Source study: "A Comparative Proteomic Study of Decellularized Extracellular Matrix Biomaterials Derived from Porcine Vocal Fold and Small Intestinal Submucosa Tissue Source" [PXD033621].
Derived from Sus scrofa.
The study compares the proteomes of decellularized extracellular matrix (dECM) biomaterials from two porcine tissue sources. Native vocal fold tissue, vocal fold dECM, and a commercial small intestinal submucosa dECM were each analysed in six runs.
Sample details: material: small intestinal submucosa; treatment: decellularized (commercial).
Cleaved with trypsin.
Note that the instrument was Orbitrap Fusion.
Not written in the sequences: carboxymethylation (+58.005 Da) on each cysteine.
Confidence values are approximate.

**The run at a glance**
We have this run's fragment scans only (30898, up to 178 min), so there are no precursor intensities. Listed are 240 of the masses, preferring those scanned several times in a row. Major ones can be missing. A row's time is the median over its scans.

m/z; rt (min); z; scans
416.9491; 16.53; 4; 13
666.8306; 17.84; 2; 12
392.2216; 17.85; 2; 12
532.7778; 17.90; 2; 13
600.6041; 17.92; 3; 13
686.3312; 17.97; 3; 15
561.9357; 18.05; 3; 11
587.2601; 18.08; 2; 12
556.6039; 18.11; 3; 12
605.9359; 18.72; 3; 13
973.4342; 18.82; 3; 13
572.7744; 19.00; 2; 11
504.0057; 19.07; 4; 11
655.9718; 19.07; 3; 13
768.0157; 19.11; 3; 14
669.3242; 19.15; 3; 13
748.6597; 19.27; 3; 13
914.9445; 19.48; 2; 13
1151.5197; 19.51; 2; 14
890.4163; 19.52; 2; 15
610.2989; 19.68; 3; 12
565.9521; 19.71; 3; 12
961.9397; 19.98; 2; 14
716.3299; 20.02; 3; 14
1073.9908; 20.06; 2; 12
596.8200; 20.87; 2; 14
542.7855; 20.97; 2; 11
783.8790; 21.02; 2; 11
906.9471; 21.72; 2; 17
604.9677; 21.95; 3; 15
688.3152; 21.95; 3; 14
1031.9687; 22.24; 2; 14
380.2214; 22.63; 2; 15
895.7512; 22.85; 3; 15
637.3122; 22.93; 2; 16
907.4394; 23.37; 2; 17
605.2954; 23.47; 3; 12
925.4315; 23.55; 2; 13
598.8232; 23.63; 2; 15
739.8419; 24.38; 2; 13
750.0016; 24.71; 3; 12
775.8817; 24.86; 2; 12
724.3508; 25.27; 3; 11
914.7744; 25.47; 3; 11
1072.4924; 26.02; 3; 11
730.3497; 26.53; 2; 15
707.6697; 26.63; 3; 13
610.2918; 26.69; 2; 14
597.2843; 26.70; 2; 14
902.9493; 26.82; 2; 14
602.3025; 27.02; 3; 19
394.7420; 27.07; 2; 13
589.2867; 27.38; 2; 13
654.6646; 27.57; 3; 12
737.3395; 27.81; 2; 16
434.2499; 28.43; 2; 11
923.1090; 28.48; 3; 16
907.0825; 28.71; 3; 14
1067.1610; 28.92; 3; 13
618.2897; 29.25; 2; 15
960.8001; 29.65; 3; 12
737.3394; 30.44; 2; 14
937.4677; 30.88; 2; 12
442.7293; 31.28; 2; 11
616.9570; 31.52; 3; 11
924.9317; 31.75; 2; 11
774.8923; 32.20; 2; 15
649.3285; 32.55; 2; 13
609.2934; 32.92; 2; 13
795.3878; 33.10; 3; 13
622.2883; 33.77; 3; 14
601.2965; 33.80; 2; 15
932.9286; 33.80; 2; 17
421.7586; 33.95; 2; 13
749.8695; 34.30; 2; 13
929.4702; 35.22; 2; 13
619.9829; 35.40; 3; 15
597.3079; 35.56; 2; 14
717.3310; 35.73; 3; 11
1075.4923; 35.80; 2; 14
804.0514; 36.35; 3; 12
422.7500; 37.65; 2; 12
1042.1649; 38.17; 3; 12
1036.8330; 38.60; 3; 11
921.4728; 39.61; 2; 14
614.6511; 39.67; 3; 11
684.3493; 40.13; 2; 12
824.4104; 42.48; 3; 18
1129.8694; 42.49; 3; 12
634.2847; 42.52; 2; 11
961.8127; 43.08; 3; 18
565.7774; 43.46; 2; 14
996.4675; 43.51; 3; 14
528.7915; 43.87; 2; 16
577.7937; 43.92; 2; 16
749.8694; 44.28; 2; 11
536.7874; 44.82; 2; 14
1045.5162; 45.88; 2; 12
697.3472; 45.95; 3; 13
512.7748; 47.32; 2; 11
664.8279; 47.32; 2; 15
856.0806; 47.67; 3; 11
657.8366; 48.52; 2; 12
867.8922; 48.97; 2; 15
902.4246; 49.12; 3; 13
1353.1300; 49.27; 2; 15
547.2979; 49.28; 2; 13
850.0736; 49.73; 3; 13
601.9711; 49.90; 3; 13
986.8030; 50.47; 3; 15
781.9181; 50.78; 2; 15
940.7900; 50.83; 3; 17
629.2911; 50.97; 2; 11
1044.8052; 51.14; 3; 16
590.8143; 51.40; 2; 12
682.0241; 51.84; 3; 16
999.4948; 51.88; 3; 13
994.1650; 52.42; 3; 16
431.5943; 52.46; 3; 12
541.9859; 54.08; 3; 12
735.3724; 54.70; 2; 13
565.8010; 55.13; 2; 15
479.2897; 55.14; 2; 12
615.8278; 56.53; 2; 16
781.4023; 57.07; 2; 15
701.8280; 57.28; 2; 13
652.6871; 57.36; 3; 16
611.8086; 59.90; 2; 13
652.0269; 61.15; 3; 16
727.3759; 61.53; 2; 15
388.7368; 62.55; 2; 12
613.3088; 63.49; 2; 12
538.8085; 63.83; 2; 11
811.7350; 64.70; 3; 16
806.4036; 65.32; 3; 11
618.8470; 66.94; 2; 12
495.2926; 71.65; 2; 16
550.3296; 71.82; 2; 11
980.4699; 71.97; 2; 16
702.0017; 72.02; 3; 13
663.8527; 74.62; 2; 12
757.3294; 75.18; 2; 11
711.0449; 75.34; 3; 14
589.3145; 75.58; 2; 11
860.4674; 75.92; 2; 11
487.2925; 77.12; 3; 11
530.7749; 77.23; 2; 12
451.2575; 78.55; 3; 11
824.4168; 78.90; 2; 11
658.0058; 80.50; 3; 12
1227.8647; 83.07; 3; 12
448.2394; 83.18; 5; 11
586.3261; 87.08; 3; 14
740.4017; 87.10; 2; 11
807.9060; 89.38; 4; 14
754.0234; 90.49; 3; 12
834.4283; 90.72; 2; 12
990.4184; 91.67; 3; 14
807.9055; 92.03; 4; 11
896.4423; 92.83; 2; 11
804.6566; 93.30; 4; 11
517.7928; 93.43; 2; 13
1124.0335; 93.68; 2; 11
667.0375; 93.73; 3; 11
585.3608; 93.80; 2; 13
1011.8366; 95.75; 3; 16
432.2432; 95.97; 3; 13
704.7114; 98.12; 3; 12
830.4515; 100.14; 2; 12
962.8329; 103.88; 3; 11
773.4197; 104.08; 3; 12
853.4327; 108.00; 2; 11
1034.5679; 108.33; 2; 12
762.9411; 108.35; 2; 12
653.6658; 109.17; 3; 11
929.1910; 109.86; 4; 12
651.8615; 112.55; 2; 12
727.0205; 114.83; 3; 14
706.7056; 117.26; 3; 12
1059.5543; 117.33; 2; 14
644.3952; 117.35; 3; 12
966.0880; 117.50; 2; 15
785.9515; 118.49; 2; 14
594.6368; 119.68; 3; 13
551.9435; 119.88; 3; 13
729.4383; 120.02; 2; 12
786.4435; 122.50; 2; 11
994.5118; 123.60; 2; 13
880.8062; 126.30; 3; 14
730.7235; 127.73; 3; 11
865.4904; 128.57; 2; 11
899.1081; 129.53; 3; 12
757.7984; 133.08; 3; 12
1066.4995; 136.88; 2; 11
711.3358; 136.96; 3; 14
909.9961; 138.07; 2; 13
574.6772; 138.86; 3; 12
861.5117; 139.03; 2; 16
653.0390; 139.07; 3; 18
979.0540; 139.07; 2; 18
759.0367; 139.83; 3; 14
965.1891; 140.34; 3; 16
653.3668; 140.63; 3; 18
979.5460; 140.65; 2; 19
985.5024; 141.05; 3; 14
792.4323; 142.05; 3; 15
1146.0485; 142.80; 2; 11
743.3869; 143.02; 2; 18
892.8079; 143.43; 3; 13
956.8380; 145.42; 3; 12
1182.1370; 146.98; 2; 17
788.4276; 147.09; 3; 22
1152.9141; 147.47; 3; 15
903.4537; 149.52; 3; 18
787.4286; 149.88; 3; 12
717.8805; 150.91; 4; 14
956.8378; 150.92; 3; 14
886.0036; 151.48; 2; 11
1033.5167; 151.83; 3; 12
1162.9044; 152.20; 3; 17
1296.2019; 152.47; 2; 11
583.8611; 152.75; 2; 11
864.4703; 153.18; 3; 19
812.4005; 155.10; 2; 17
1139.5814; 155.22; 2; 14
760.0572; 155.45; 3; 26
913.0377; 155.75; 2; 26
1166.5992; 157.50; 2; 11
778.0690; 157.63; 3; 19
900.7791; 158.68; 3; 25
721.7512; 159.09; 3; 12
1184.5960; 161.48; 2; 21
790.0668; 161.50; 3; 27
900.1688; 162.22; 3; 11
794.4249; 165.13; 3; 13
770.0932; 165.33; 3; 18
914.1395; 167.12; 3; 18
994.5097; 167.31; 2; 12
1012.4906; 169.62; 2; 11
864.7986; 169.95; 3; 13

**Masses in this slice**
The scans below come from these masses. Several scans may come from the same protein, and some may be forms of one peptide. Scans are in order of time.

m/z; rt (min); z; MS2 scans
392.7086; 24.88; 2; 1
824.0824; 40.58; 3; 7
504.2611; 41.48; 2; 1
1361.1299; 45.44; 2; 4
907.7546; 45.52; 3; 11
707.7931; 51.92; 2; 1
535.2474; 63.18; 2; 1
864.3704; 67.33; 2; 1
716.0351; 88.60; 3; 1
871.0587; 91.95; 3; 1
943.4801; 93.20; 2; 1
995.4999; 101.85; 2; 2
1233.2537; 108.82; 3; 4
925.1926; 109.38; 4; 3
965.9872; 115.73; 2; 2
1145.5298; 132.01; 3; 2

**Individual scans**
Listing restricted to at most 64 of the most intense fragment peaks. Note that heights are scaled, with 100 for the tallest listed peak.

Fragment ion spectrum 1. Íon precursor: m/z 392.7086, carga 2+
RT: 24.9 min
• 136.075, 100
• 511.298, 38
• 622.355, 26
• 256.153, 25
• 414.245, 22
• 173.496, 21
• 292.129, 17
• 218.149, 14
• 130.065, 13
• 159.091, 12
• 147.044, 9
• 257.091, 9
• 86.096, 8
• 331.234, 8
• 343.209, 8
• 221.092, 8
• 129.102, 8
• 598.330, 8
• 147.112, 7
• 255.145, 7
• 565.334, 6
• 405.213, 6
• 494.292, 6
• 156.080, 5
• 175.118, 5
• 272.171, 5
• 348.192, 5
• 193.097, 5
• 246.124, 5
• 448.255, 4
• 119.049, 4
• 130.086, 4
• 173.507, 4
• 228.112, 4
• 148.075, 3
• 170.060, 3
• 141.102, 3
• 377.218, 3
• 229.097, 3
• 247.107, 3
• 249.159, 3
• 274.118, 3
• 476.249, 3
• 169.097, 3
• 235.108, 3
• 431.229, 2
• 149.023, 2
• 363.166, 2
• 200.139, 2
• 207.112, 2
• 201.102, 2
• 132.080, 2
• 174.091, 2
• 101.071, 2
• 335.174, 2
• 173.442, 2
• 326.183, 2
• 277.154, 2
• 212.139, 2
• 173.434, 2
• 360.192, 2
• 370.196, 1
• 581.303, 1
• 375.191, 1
What each peak is: y1 +R = 175.118, y2 +P = 272.171, y3 +A = 343.209, y4 +A = 414.245, y5 +P = 511.298, y5^2+ = 256.153, y6 +S = 598.330, b2 +WS = 274.118, y2-17 = 255.145, y3-17 = 326.183, y6-17 = 581.303, a2 = 246.124, Imm-W = 159.091
Proposed peptides:
#1 WSPAAPR (prob. 99%)
Source protein: Complement component 4 binding protein alpha (C4BPA, A0A8D2BMT2)

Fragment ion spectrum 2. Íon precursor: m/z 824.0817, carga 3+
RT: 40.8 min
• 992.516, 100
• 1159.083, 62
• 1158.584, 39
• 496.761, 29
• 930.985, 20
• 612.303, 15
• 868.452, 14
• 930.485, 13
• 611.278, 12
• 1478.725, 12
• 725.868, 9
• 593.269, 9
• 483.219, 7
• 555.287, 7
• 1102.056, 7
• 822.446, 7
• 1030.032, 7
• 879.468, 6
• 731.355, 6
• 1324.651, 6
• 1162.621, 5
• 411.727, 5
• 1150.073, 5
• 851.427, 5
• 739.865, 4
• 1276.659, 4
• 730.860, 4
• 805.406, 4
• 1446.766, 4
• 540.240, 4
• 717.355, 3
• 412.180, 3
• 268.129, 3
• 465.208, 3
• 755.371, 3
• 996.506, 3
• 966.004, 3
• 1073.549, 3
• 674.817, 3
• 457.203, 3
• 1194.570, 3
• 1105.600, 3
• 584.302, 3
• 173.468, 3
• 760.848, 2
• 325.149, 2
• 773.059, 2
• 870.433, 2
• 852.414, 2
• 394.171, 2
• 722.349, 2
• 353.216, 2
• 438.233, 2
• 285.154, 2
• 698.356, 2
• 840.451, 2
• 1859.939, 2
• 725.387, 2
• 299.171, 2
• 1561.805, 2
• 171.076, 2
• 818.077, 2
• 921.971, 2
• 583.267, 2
What each peak is: y5 = 555.287, y6 +G = 612.303, y7 +I = 725.387, y8 +P = 822.446, y8^2+ = 411.727, y9 +G = 879.468, y10 +P(ox) = 992.516, y10^2+ = 496.761, y11 +L = 1105.600, y12 +G = 1162.621, y13 +N = 1276.659, y15 +GL = 1446.766, y16 +D = 1561.805, y19^2+ +P(ox)GK = 930.485, y20^2+ +A = 966.004, y22^2+ +AG = 1030.032, y23^2+ +S = 1073.549, y24^2+ +G = 1102.056, y25^2+ +P(ox) = 1158.584, b3 +GPP(ox) = 268.129, b4 +G = 325.149, b5 +S = 412.180, b6 +A = 483.219, b7 +G = 540.240, b8 +A = 611.278, b14 = 1194.570, b17 +NGL = 1478.725, b17^2+ = 739.865, y19-17^2+ = 921.971, y25-17^2+ = 1150.073, b5-18 = 394.171, b6-18 = 465.208, b8-18 = 593.269, b17-18^2+ = 730.860, b17-17^2+ = 731.355, parent-18^3+ = 818.077, internal P(ox)G = 171.076, internal GLN = 285.154, internal P(ox)GK = 299.171, internal P(ox)GPIG = 438.233, internal P(ox)GSAGA = 457.203, internal P(ox)GKDGL = 584.302, y19^2+ isotope = 930.985, y25^2+ isotope = 1159.083
Proposed peptides:
#1 GPP(ox)GSAGAP(ox)GKDGLNGLP(ox)GPIGP(ox)P(ox)GPR (prob. 35%)
#2 GPP(ox)GSAGAP(ox)GKDGLNGLP(ox)GPIGPP(ox)GP(ox)R (prob. 35%)
Positional isomers that this scan does not fully resolve.
Source protein: Collagen type I alpha 1 chain (COL1A1, A0A8D1NJM6), if the peptide is right

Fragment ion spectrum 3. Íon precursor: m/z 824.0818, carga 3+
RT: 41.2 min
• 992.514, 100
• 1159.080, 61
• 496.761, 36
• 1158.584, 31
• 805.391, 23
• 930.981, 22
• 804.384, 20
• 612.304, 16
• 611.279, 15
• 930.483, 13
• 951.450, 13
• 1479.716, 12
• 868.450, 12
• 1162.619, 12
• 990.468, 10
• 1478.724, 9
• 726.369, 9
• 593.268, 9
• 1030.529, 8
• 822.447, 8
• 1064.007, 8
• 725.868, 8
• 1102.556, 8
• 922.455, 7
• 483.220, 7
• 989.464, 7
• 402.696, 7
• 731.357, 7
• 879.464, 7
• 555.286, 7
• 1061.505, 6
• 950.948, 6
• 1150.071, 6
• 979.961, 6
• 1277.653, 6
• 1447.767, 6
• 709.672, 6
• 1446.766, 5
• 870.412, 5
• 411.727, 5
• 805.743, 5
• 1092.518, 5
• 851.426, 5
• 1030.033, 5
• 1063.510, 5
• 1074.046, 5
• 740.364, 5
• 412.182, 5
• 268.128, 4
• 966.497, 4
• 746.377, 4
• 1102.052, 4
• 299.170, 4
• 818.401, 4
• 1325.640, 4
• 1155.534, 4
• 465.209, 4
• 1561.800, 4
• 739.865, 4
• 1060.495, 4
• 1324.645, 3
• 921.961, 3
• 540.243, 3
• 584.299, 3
What each peak is: y5 = 555.286, y6 +G = 612.304, y8 +PI = 822.447, y8^2+ = 411.727, y9 +G = 879.464, y10 +P(ox) = 992.514, y10^2+ = 496.761, y12 +GL = 1162.619, y15 +GLN = 1446.766, y16 +D = 1561.800, y19^2+ +P(ox)GK = 930.483, y22^2+ +AGA = 1030.033, y24^2+ +GS = 1102.052, y25^2+ +P(ox) = 1158.584, b3 +GPP(ox) = 268.128, b5 +GS = 412.182, b6 +A = 483.220, b7 +G = 540.243, b8 +A = 611.279, b17 = 1478.724, b17^2+ = 739.865, y19-17^2+ = 921.961, y25-17^2+ = 1150.071, b6-18 = 465.209, b8-18 = 593.268, b17-17^2+ = 731.357, parent-17^3+ = 818.401, internal P(ox)GK = 299.170, internal P(ox)GKDGL = 584.299, b17^2+ isotope = 740.364, y19-17^2+ isotope = 922.455, y19^2+ isotope = 930.981, y22^2+ isotope = 1030.529, y24^2+ isotope = 1102.556, y25^2+ isotope = 1159.080, y15 isotope = 1447.767, b17 isotope = 1479.716
Proposed peptides:
#1 GPP(ox)GSAGAP(ox)GKDGLNGLP(ox)GPIGPP(ox)GP(ox)R (prob. 35%)
#2 GPP(ox)GSAGAP(ox)GKDGLNGLP(ox)GPIGP(ox)P(ox)GPR (prob. 35%)
Positional isomers that this scan does not fully resolve.
Source protein: Collagen type I alpha 1 chain (COL1A1, A0A8D1NJM6), if the peptide is right

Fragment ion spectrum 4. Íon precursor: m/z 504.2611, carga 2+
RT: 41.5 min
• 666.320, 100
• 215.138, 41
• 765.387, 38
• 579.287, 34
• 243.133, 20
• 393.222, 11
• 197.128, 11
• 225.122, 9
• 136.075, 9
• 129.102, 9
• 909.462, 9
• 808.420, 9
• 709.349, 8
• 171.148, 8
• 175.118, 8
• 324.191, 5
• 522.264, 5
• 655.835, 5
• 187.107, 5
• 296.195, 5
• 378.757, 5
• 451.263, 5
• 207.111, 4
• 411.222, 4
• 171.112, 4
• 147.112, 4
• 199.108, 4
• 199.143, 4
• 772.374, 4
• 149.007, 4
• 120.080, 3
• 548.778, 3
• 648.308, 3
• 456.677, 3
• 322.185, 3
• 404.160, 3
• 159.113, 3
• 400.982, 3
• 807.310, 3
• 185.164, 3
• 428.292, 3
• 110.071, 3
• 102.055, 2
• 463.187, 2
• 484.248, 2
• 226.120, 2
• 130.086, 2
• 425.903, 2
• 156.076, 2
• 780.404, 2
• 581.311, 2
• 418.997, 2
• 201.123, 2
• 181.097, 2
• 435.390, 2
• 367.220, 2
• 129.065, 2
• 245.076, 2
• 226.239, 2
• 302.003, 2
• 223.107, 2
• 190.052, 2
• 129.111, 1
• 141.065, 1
What each peak is: y1 +R = 175.118, y2 +F = 322.185, y3 +A = 393.222, y4 +E = 522.264, y5 +G = 579.287, y6 +S = 666.320, y7 +V = 765.387, b2 +EL = 243.133, y6-18 = 648.308, b2-18 = 225.122, b3-18 = 324.191, b4-18 = 411.222, a1 = 102.055, a2 = 215.138, internal VS-28 = 159.113, internal VS = 187.107, Imm-F = 120.080
Proposed peptides:
#1 ELVSGEAFR (prob. 99%)
Source protein: Galactokinase (GALK1, A0A5G2QDU1)

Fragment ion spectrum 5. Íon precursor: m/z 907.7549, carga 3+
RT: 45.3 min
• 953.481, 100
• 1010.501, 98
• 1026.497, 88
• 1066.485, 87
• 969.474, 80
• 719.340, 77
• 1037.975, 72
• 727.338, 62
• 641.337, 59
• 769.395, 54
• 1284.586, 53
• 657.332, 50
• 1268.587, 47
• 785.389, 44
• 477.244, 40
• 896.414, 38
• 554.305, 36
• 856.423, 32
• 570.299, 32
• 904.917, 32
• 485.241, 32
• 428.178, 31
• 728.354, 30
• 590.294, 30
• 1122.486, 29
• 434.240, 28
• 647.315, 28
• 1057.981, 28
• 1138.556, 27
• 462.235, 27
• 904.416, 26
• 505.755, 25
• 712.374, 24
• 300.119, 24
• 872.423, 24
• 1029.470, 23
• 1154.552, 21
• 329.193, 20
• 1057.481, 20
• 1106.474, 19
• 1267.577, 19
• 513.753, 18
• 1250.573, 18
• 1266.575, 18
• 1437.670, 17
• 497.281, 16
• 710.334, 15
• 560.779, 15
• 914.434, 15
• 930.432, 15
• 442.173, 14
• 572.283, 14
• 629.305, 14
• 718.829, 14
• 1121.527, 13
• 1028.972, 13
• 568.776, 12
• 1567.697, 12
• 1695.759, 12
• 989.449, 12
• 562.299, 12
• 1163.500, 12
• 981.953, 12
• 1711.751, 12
What each peak is: y3 +GPR = 329.193, y5 +PA = 497.281, y6 +G = 554.305, y7 +S = 641.337, y8 +A = 712.374, y9 +G = 769.395, y10 +S = 856.423, y11 +P = 953.481, y11^2+ = 477.244, y12 +G = 1010.501, y12^2+ = 505.755, y13 +Q = 1138.556, y16 +P(ox)GE = 1437.670, y16^2+ = 719.340, y20^2+ = 904.416, y22^2+ +P(ox)G = 989.449, y23^2+ +P = 1037.975, y24^2+ +G = 1066.485, b5 = 462.235, b6 +Q = 590.294, b7 +G = 647.315, b10 +PP(ox)G = 914.434, b14 = 1284.586, b18 = 1711.751, y13-17 = 1121.527, y13-18^2+ = 560.779, y14-17 = 1250.573, y16-18^2+ = 710.334, y23-18^2+ = 1028.972, y23-17^2+ = 1029.470, y24-18^2+ = 1057.481, y24-17^2+ = 1057.981, b6-18 = 572.283, b7-18 = 629.305, b8-17 = 727.338, b14-18 = 1266.575, a5 = 434.240, a6 = 562.299, internal P(ox)GE = 300.119, internal P(ox)GEQ = 428.178, y20^2+ isotope = 904.917, b14-18 isotope = 1267.577
Proposed peptides:
#1 GFSGLQGPP(ox)GP(ox)P(ox)GSP(ox)GEQGPSGASGPAGPR (prob. 65%)
#2 GFSGLQGP(ox)P(ox)GPP(ox)GSP(ox)GEQGPSGASGPAGPR (prob. 5%)
Positional isomers that this scan does not fully resolve.
Source protein: Collagen type I alpha 1 chain (COL1A1, A0A8D1NJM6), if the peptide is right

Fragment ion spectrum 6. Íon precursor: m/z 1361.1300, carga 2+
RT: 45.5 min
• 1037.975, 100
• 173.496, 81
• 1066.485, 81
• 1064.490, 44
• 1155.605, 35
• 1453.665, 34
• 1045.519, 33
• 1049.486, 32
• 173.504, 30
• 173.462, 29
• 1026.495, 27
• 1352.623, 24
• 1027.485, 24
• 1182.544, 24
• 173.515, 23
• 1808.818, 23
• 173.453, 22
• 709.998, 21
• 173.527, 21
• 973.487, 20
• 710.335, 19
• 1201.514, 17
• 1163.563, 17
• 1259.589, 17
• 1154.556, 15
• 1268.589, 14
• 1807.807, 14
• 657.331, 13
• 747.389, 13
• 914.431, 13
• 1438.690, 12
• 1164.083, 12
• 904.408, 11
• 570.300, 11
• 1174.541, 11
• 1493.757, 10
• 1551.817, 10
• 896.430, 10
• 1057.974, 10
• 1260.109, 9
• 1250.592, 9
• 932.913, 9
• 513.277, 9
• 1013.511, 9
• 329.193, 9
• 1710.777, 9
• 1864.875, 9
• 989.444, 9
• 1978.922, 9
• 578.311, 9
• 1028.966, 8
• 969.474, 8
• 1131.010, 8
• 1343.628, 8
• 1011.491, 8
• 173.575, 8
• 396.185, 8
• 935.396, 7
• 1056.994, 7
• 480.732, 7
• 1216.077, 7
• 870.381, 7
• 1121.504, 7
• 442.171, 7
What each peak is: y3 +GPR = 329.193, y5 +P(ox)A = 513.277, y6 +G = 570.300, y7 +S = 657.331, y11 = 969.474, y12 +G = 1026.495, y13 +Q = 1154.556, y16 +P(ox)GE = 1453.665, y19 +P(ox)GS = 1710.777, y20 +P = 1807.807, y20^2+ = 904.408, y21^2+ +G = 932.913, y22^2+ +P(ox) = 989.444, y23^2+ +P = 1037.975, y24^2+ +G = 1066.485, b10 = 914.431, b11 +P = 1011.491, b14 +P(ox)GS = 1268.589, y23-18^2+ = 1028.966, y24-17^2+ = 1057.974, y25-18^2+ = 1121.504, b10-18 = 896.430, b13-18 = 1163.563, b14-18 = 1250.592, parent-17^2+ = 1352.623, internal QGPP(ox) = 396.185, y20 isotope = 1808.818
Proposed peptides:
#1 GFSGLQGPP(ox)GPP(ox)GSP(ox)GEQGPSGASGP(ox)AGPR (prob. 35%)
Source protein: Collagen type I alpha 1 chain (COL1A1, A0A8D1NJM6), if the peptide is right

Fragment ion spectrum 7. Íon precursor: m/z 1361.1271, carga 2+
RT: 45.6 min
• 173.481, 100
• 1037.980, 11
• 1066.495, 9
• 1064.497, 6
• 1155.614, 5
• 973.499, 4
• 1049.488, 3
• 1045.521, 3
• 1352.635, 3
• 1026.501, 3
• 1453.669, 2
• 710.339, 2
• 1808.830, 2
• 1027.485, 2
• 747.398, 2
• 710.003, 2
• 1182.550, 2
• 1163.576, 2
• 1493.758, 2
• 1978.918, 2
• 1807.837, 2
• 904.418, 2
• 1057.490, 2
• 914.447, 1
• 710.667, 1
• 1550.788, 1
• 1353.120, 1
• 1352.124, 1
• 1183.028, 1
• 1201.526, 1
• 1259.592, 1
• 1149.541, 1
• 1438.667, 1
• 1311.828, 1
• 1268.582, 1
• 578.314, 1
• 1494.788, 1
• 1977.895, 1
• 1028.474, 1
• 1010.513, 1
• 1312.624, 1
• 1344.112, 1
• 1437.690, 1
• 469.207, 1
What each peak is: y12 = 1026.501, y16 = 1453.669, y20 = 1807.837, y20^2+ = 904.418, y22 +P(ox)G = 1977.895, y23^2+ +P = 1037.980, y24^2+ +G = 1066.495, b10 = 914.447, b14 = 1268.582, b16 +P(ox)G = 1438.667, y24-18^2+ = 1057.490, parent-18^2+ = 1352.124, parent-17^2+ = 1352.635, y20 isotope = 1808.830
Proposed peptides:
#1 GFSGLQGPP(ox)GPP(ox)GSP(ox)GEQGPSGASGP(ox)AGPR (prob. 10%)
#2 GFSGLQGPP(ox)GPP(ox)GSP(ox)GEQGPSGASGPAGP(ox)R (prob. 10%)
#3 GFSGLQGPP(ox)GPP(ox)GSP(ox)GEQGP(ox)SGASGPAGPR (prob. 10%)
Positional isomers that this scan does not fully resolve.
Source protein: Collagen type I alpha 1 chain (COL1A1, A0A8D1NJM6), if the peptide is right

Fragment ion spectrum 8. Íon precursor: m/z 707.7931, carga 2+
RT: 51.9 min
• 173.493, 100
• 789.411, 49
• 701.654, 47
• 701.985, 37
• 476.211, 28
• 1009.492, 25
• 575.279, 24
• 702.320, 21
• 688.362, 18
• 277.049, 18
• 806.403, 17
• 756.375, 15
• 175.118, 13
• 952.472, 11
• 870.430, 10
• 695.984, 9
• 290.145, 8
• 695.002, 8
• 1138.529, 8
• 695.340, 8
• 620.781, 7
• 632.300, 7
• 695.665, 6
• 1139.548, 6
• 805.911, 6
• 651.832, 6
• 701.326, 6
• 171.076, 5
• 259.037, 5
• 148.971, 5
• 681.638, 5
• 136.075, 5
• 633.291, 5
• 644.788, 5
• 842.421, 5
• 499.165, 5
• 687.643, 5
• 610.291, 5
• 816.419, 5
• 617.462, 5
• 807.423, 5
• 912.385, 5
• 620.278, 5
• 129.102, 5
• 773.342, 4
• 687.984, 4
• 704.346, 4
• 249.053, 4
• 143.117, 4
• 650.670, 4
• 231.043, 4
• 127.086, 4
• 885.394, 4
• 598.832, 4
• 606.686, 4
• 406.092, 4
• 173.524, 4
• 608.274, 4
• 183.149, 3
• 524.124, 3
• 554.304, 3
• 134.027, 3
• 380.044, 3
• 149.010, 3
What each peak is: y1 +R = 175.118, y2 +D = 290.145, y4 +GE = 476.211, y5 +V = 575.279, y6 +L = 688.362, y7 +T = 789.411, y8 +Y = 952.472, y9 +G = 1009.492, y10 +E = 1138.529, b2 +CD = 277.049, b3 +E = 406.092, b2-18 = 259.037, a1 = 134.027, a2 = 249.053, Imm-Y = 136.075
Proposed peptides:
#1 CDEGYTLVGEDR (prob. 99%)
Source protein: Complement component 4 binding protein alpha (C4BPA, A0A8D2BMT2)

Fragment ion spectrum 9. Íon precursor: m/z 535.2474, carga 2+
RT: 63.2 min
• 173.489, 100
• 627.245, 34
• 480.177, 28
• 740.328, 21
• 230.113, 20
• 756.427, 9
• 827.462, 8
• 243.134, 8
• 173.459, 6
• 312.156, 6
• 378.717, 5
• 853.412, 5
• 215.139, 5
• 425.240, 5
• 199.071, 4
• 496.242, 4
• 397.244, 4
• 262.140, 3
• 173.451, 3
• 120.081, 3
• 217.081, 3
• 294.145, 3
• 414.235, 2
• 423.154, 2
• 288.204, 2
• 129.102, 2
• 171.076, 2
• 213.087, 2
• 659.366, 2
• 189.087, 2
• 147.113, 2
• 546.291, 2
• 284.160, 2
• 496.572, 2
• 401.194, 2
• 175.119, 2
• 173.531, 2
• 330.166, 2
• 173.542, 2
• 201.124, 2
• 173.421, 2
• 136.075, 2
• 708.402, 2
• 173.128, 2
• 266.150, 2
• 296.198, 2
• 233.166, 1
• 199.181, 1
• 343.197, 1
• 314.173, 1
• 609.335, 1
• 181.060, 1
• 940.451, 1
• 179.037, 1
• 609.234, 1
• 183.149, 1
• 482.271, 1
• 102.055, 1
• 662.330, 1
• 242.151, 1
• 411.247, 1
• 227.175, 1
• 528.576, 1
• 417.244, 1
What each peak is: y1 +K = 147.113, y2 +D = 262.140, y3 +C = 423.154, y4 +G = 480.177, y5 +F = 627.245, y6 +L = 740.328, y7 +I = 853.412, y8 +S = 940.451, b2 +ES = 217.081, b3 +I = 330.166, y1-18 = 129.102, y5-18 = 609.234, b2-18 = 199.071, b3-18 = 312.156, b4-18 = 425.240, a1 = 102.055, a2 = 189.087, Imm-F = 120.081
Proposed peptides:
#1 ESILFGCDK (prob. 99%)
Source protein: Complement component 4 binding protein alpha (C4BPA, A0A8D2BMT2)

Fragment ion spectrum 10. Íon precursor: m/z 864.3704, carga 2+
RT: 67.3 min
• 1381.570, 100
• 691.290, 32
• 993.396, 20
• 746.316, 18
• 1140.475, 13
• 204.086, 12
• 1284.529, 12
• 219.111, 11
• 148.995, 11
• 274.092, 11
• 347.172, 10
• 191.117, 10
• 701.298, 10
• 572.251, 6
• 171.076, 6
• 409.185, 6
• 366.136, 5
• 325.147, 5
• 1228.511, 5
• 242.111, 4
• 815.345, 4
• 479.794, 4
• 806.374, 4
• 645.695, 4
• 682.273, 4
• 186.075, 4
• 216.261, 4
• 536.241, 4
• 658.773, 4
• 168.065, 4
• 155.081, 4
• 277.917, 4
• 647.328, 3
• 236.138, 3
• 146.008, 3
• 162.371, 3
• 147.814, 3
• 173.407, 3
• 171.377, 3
What each peak is: y3 +AM(diox)R = 409.185, y4 +Y = 572.251, y5 +E = 701.298, y7 +EY = 993.396, y8 +F = 1140.475, y10 +GS = 1284.529, y11 +P = 1381.570, y11^2+ = 691.290, b2 +FA = 219.111, b3 +Q = 347.172, y11-18^2+ = 682.273, y12-18^2+ = 746.316, a2 = 191.117, internal PG = 155.081, internal PGS = 242.111
Proposed peptides:
#1 FAQPGSFEYEYAM(diox)R (prob. 85%)
Source protein: Non-POU domain-containing octamer-binding protein (A0A8D0YYW2)

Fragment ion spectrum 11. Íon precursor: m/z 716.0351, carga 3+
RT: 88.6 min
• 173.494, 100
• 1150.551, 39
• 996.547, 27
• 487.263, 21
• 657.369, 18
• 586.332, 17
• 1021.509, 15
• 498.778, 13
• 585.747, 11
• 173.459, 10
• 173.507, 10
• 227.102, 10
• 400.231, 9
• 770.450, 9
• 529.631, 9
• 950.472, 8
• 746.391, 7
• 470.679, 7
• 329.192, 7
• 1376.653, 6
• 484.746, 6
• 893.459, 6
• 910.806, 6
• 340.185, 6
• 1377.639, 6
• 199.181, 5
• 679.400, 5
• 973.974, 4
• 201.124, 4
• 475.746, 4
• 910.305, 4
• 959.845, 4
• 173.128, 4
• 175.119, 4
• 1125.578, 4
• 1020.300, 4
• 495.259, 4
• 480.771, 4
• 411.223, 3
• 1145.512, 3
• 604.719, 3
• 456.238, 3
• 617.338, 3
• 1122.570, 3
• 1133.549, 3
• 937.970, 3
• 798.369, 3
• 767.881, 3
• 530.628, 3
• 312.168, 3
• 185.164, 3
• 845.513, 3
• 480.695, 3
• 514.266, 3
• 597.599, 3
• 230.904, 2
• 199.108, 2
What each peak is: y1 +R = 175.119, y3 +PG = 329.192, y4 +A = 400.231, y5 +S = 487.263, y6 +V = 586.332, y7 +A = 657.369, y8 +L = 770.450, y10 +PE = 996.547, y10^2+ = 498.778, y11 +E = 1125.578, b5 = 617.338, b6 +E = 746.391, b7 +F = 893.459, b8 +G = 950.472, b8^2+ = 475.746, b9 +A = 1021.509, b10 +E = 1150.551, b12 +PE = 1376.653, y3-17 = 312.168, internal EP-28 = 199.108, internal EP = 227.102, internal PEL = 340.185, internal PELA = 411.223
Proposed peptides:
#1 RAFLEEFGAEPELAVSAPGR (prob. 99%)
Source protein: Galactokinase (GALK1, A0A5G2QDU1)

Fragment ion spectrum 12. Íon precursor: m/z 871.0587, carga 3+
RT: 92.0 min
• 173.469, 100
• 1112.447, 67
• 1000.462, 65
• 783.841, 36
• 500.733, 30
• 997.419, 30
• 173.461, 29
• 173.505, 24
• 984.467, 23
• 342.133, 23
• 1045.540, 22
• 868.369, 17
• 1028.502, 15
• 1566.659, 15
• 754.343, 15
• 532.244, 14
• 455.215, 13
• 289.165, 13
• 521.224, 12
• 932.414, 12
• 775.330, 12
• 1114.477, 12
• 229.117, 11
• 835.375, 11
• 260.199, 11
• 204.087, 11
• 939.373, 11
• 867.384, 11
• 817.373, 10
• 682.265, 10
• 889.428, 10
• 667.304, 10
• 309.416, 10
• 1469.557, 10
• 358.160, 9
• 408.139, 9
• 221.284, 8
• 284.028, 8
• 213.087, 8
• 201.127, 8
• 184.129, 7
What each peak is: y2 +IK = 260.199, y5 +M(diox)ED = 667.304, y6 +S = 754.343, y7 +N = 868.369, y8 +E = 997.419, y9 +D = 1112.447, y13 = 1566.659, y13^2+ = 783.841, y16^2+ +SPL = 932.414, b2 +LD = 229.117, b3 +E = 358.160, b4 +Y = 521.224, b7 +LNS = 835.375, b9 +PL = 1045.540, y13-17^2+ = 775.330, b7-18 = 817.373, b9-17 = 1028.502, a2 = 201.127, internal PDE = 342.133, internal DEY = 408.139, internal LPDE = 455.215
Proposed peptides:
#1 LDEYLNSPLPDEIDENSM(diox)EDIK (prob. 85%)
Source protein: Chloride intracellular channel protein (CLIC4, A0A4X1VQ52)

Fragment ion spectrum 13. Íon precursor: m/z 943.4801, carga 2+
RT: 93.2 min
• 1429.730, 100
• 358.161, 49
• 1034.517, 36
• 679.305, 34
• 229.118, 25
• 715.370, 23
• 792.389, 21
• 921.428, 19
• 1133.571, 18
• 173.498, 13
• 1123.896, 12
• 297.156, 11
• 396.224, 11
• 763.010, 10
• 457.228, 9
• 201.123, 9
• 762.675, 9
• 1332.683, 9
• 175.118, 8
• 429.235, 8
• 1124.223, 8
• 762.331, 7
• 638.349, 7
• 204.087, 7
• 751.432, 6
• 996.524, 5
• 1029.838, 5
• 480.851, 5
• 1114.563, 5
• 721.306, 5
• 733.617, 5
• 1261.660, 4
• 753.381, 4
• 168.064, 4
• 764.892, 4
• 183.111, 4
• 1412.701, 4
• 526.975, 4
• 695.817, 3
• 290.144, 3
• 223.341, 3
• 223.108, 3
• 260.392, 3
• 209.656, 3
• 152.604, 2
What each peak is: y1 +R = 175.118, y2 +D = 290.144, y5 +PYE = 679.305, y6 +L = 792.389, y7 +E = 921.428, y8 +L = 1034.517, y9 +V = 1133.571, y10 +Q = 1261.660, y11 +A = 1332.683, y12 +P = 1429.730, y12^2+ = 715.370, y13^2+ +V = 764.892, b2 +VE = 229.118, b3 +E = 358.161, b4 +V = 457.228, b7 +PAQ = 753.381, y12-17 = 1412.701, a2 = 201.123, a4 = 429.235, internal PAQ = 297.156, internal VPAQ = 396.224, internal PAQVLE = 638.349
Proposed peptides:
#1 VEEVPAQVLELPYEDR (prob. 99%)
Source protein: Serpin family B member 9 (A0A8D1A0S4)

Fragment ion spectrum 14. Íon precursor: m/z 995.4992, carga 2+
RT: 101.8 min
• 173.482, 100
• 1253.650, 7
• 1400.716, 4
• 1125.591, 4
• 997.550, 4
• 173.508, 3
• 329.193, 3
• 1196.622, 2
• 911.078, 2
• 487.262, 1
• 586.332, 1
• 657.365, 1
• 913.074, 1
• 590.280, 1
Against scan 11, this peptide measures about 156.10 Da lighter. The peaks in common include that scan's y3, y5, y6, y7 and y11. Moved by the same mass: scan 11's b6 to 590.280 (b5 here).
What each peak is: y3 +PGR = 329.193, y5 +SA = 487.262, y6 +V = 586.332, y7 +A = 657.365, y11 = 1125.591, y12 +A = 1196.622, y13 +G = 1253.650, y14 +F = 1400.716, b5 = 590.280
Proposed peptides:
#1 AFLEEFGAEPELAVSAPGR (prob. 90%)
Source protein: Galactokinase (GALK1, A0A5G2QDU1)

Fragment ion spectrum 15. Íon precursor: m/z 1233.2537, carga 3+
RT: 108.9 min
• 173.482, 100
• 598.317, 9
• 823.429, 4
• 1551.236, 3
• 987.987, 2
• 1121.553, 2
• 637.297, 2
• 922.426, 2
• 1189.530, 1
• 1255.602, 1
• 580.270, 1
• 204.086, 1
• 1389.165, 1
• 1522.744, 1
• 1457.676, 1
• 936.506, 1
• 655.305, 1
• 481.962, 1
What each peak is: y5 = 598.317, y7 +PQ = 823.429, y8 +L = 936.506, y18^2+ = 987.987, y21^2+ +PP(ox)G = 1121.553, b8 = 655.305, b11 +PP(ox)G = 922.426, b14 +P(ox)PG = 1189.530, b7-18 = 580.270, b8-18 = 637.297
Proposed peptides:
#1 TGDAGPVGPP(ox)GP(ox)PGP(ox)PGPP(ox)GPPSGGFDFSFLPQPPQEK (prob. 10%)
#2 TGDAGPVGP(ox)PGPP(ox)GP(ox)PGPP(ox)GPPSGGFDFSFLPQPPQEK (prob. 10%)
#3 TGDAGPVGP(ox)PGP(ox)PGPP(ox)GPP(ox)GPPSGGFDFSFLPQPPQEK (prob. 10%)
Positional isomers that this scan does not fully resolve.
Source protein: Collagen type I alpha 1 chain (COL1A1, A0A8D1NJM6), if the peptide is right

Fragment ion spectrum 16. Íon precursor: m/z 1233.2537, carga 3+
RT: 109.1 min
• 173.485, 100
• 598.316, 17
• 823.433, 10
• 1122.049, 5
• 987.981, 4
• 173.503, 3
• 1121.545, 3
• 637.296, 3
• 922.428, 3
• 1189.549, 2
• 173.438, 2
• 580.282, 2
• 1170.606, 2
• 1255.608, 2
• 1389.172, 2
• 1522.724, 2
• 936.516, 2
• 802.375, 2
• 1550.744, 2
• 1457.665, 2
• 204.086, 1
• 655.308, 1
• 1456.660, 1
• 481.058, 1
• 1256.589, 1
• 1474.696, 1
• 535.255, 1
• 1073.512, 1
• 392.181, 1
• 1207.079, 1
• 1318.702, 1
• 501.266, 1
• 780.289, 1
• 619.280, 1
What each peak is: y4 = 501.266, y5 +P = 598.316, y7 +PQ = 823.433, y8 +L = 936.516, y10 +SF = 1170.606, y18^2+ = 987.981, y21^2+ +P(ox)PG = 1121.545, y31^2+ = 1550.744, b8 = 655.308, b11 +PP(ox)G = 922.428, b14 +PP(ox)G = 1189.549, b17 +P(ox)PG = 1456.660, b7-18 = 580.282, b8-18 = 637.296, internal PP(ox)GPP(ox)G = 535.255, y21^2+ isotope = 1122.049, b17 isotope = 1457.665
Proposed peptides:
#1 TGDAGPVGPP(ox)GPP(ox)GP(ox)PGP(ox)PGPPSGGFDFSFLPQPPQEK (prob. 10%)
#2 TGDAGPVGPP(ox)GP(ox)PGPP(ox)GP(ox)PGPPSGGFDFSFLPQPPQEK (prob. 10%)
#3 TGDAGPVGPP(ox)GP(ox)PGP(ox)PGPP(ox)GPPSGGFDFSFLPQPPQEK (prob. 10%)
Positional isomers that this scan does not fully resolve.
Source protein: Collagen type I alpha 1 chain (COL1A1, A0A8D1NJM6), if the peptide is right

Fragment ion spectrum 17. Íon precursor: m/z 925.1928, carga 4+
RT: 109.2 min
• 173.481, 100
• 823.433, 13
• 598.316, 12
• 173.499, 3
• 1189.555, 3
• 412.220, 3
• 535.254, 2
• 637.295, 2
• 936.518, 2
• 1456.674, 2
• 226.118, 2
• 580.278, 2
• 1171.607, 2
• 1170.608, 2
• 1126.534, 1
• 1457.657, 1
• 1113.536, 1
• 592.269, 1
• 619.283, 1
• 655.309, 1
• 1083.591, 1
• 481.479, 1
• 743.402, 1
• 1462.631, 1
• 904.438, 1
What each peak is: none made
Proposed peptides: no reliable match

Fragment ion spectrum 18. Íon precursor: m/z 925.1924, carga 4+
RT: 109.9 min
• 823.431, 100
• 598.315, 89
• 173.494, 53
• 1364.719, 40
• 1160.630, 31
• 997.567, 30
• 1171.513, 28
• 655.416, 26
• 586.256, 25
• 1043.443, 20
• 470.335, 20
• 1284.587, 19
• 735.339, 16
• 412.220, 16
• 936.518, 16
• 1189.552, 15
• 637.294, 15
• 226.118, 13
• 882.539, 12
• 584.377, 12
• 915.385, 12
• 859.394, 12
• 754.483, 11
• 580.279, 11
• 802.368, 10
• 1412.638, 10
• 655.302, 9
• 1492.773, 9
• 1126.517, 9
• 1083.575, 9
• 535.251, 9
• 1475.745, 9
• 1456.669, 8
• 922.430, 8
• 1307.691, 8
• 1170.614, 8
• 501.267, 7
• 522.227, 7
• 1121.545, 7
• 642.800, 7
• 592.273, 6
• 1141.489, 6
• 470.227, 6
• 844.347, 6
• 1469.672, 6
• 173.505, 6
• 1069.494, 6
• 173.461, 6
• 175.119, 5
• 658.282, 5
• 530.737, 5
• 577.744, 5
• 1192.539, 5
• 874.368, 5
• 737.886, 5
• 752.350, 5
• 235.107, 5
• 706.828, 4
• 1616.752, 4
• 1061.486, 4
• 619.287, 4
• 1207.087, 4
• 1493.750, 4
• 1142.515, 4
What each peak is: y4 = 501.267, y5 +P = 598.315, y7 +PQ = 823.431, y7^2+ = 412.220, y8 +L = 936.518, y9 +F = 1083.575, y10 +S = 1170.614, y21^2+ = 1121.545, b8 = 655.302, b9 +P = 752.350, b11 +P(ox)G = 922.430, b14 +PP(ox)G = 1189.552, b17 +P(ox)PG = 1456.669, b7-18 = 580.279, b8-18 = 637.294, b15-18 = 1284.587, internal AGP = 226.118, internal PP(ox)GPP(ox)G = 535.251
Proposed peptides:
#1 TGDAGPVGPP(ox)GPP(ox)GP(ox)PGPP(ox)GPPSGGFDFSFLPQPPQEK (prob. 20%)
#2 TGDAGPVGPP(ox)GP(ox)PGPP(ox)GPP(ox)GPPSGGFDFSFLPQPPQEK (prob. 15%)
Positional isomers that this scan does not fully resolve.
Source protein: Collagen type I alpha 1 chain (COL1A1, A0A8D1NJM6), if the peptide is right

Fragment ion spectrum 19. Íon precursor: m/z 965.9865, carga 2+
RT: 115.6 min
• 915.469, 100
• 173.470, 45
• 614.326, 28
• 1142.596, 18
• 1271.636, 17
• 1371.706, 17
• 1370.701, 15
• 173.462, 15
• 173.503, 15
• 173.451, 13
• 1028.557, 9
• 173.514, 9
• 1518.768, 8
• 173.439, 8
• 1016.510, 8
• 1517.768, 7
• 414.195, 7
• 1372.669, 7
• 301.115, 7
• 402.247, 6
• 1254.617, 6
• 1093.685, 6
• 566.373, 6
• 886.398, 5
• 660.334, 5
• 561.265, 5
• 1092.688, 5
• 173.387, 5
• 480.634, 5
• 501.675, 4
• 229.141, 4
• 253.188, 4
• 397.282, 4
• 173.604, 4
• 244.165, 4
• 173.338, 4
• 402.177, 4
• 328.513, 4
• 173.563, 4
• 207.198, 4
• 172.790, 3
What each peak is: y3 +NIR = 402.247, y5 +PD = 614.326, y8 +PGF = 915.469, y9 +L = 1028.557, y10 +N = 1142.596, y11 +E = 1271.636, y12 +V = 1370.701, y13 +F = 1517.768, b4 = 301.115, b5 +L = 414.195, b6 +F = 561.265, b7 +V = 660.334, b10 +ENL = 1016.510, y11-17 = 1254.617, b9-17 = 886.398, y12 isotope = 1371.706, y13 isotope = 1518.768
Proposed peptides:
#1 GGADLFVENLPGFPDNIR (prob. 99%)
Source protein: Adipocyte plasma membrane-associated protein (APMAP, A0A287A6K7)

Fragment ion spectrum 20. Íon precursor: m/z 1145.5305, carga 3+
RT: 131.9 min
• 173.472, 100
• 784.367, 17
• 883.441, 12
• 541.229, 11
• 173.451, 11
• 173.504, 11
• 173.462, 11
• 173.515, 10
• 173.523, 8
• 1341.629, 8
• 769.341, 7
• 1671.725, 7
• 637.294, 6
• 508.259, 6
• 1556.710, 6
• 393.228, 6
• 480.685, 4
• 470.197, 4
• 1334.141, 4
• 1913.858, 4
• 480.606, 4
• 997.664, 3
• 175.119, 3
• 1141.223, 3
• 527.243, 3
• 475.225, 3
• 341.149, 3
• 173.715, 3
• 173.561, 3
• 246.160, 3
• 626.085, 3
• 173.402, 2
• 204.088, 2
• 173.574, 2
What each peak is: y1 +R = 175.119, y2 +A = 246.160, y3 +F = 393.228, y4 +D = 508.259, y5 +E = 637.294, y6 +F = 784.367, y7 +V = 883.441, y11 = 1341.629, y13 +TN = 1556.710, y14 +D = 1671.725, y16 +EL = 1913.858, b7 = 769.341, internal PEN = 341.149, internal PENEA = 541.229
Proposed peptides:
#1 EVPENEAPVDTNLIELDTNDDDIVFEDFAR (prob. 90%)
Source protein: Beta-arrestin-1 (ARRB1, A0A286ZND1)

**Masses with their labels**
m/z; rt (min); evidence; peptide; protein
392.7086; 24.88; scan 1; WSPAAPR; C4BPA
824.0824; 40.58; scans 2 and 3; GPP(ox)GSAGAP(ox)GKDGLNGLP(ox)GPIGPP(ox)GP(ox)R (only a guess); COL1A1, if the peptide is right
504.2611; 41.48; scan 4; ELVSGEAFR; GALK1
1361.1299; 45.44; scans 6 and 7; GFSGLQGPP(ox)GPP(ox)GSP(ox)GEQGPSGASGP(ox)AGPR (only a guess); COL1A1, if the peptide is right
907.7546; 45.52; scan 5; GFSGLQGPP(ox)GP(ox)P(ox)GSP(ox)GEQGPSGASGPAGPR (uncertain); COL1A1, if the peptide is right
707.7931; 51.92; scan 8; CDEGYTLVGEDR; C4BPA
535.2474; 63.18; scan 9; ESILFGCDK; C4BPA
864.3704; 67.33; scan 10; FAQPGSFEYEYAM(diox)R; Non-POU domain-containing octamer-binding protein (A0A8D0YYW2)
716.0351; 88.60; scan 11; RAFLEEFGAEPELAVSAPGR; GALK1
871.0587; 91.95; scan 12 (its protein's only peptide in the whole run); LDEYLNSPLPDEIDENSM(diox)EDIK; CLIC4 (rests on one peptide)
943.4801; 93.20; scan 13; VEEVPAQVLELPYEDR; Serpin family B member 9 (A0A8D1A0S4)
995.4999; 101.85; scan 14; AFLEEFGAEPELAVSAPGR; GALK1
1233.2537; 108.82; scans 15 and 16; TGDAGPVGPP(ox)GPP(ox)GP(ox)PGP(ox)PGPPSGGFDFSFLPQPPQEK (only a guess); COL1A1, if the peptide is right
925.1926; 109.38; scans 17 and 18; TGDAGPVGPP(ox)GPP(ox)GP(ox)PGPP(ox)GPPSGGFDFSFLPQPPQEK (only a guess); COL1A1, if the peptide is right
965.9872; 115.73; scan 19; GGADLFVENLPGFPDNIR; APMAP
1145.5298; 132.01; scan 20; EVPENEAPVDTNLIELDTNDDDIVFEDFAR; ARRB1

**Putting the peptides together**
- Scans 1, 8 and 9: 3 peptides of Complement component 4 binding protein alpha (C4BPA, A0A8D2BMT2). These scans cover residues 275-283, 472-483 and 491-497 of its 615 residues.
- Scans 4, 11 and 14: 3 peptides of Galactokinase (GALK1, A0A5G2QDU1). These scans cover residues 18-37 and 310-318 of its 414 residues.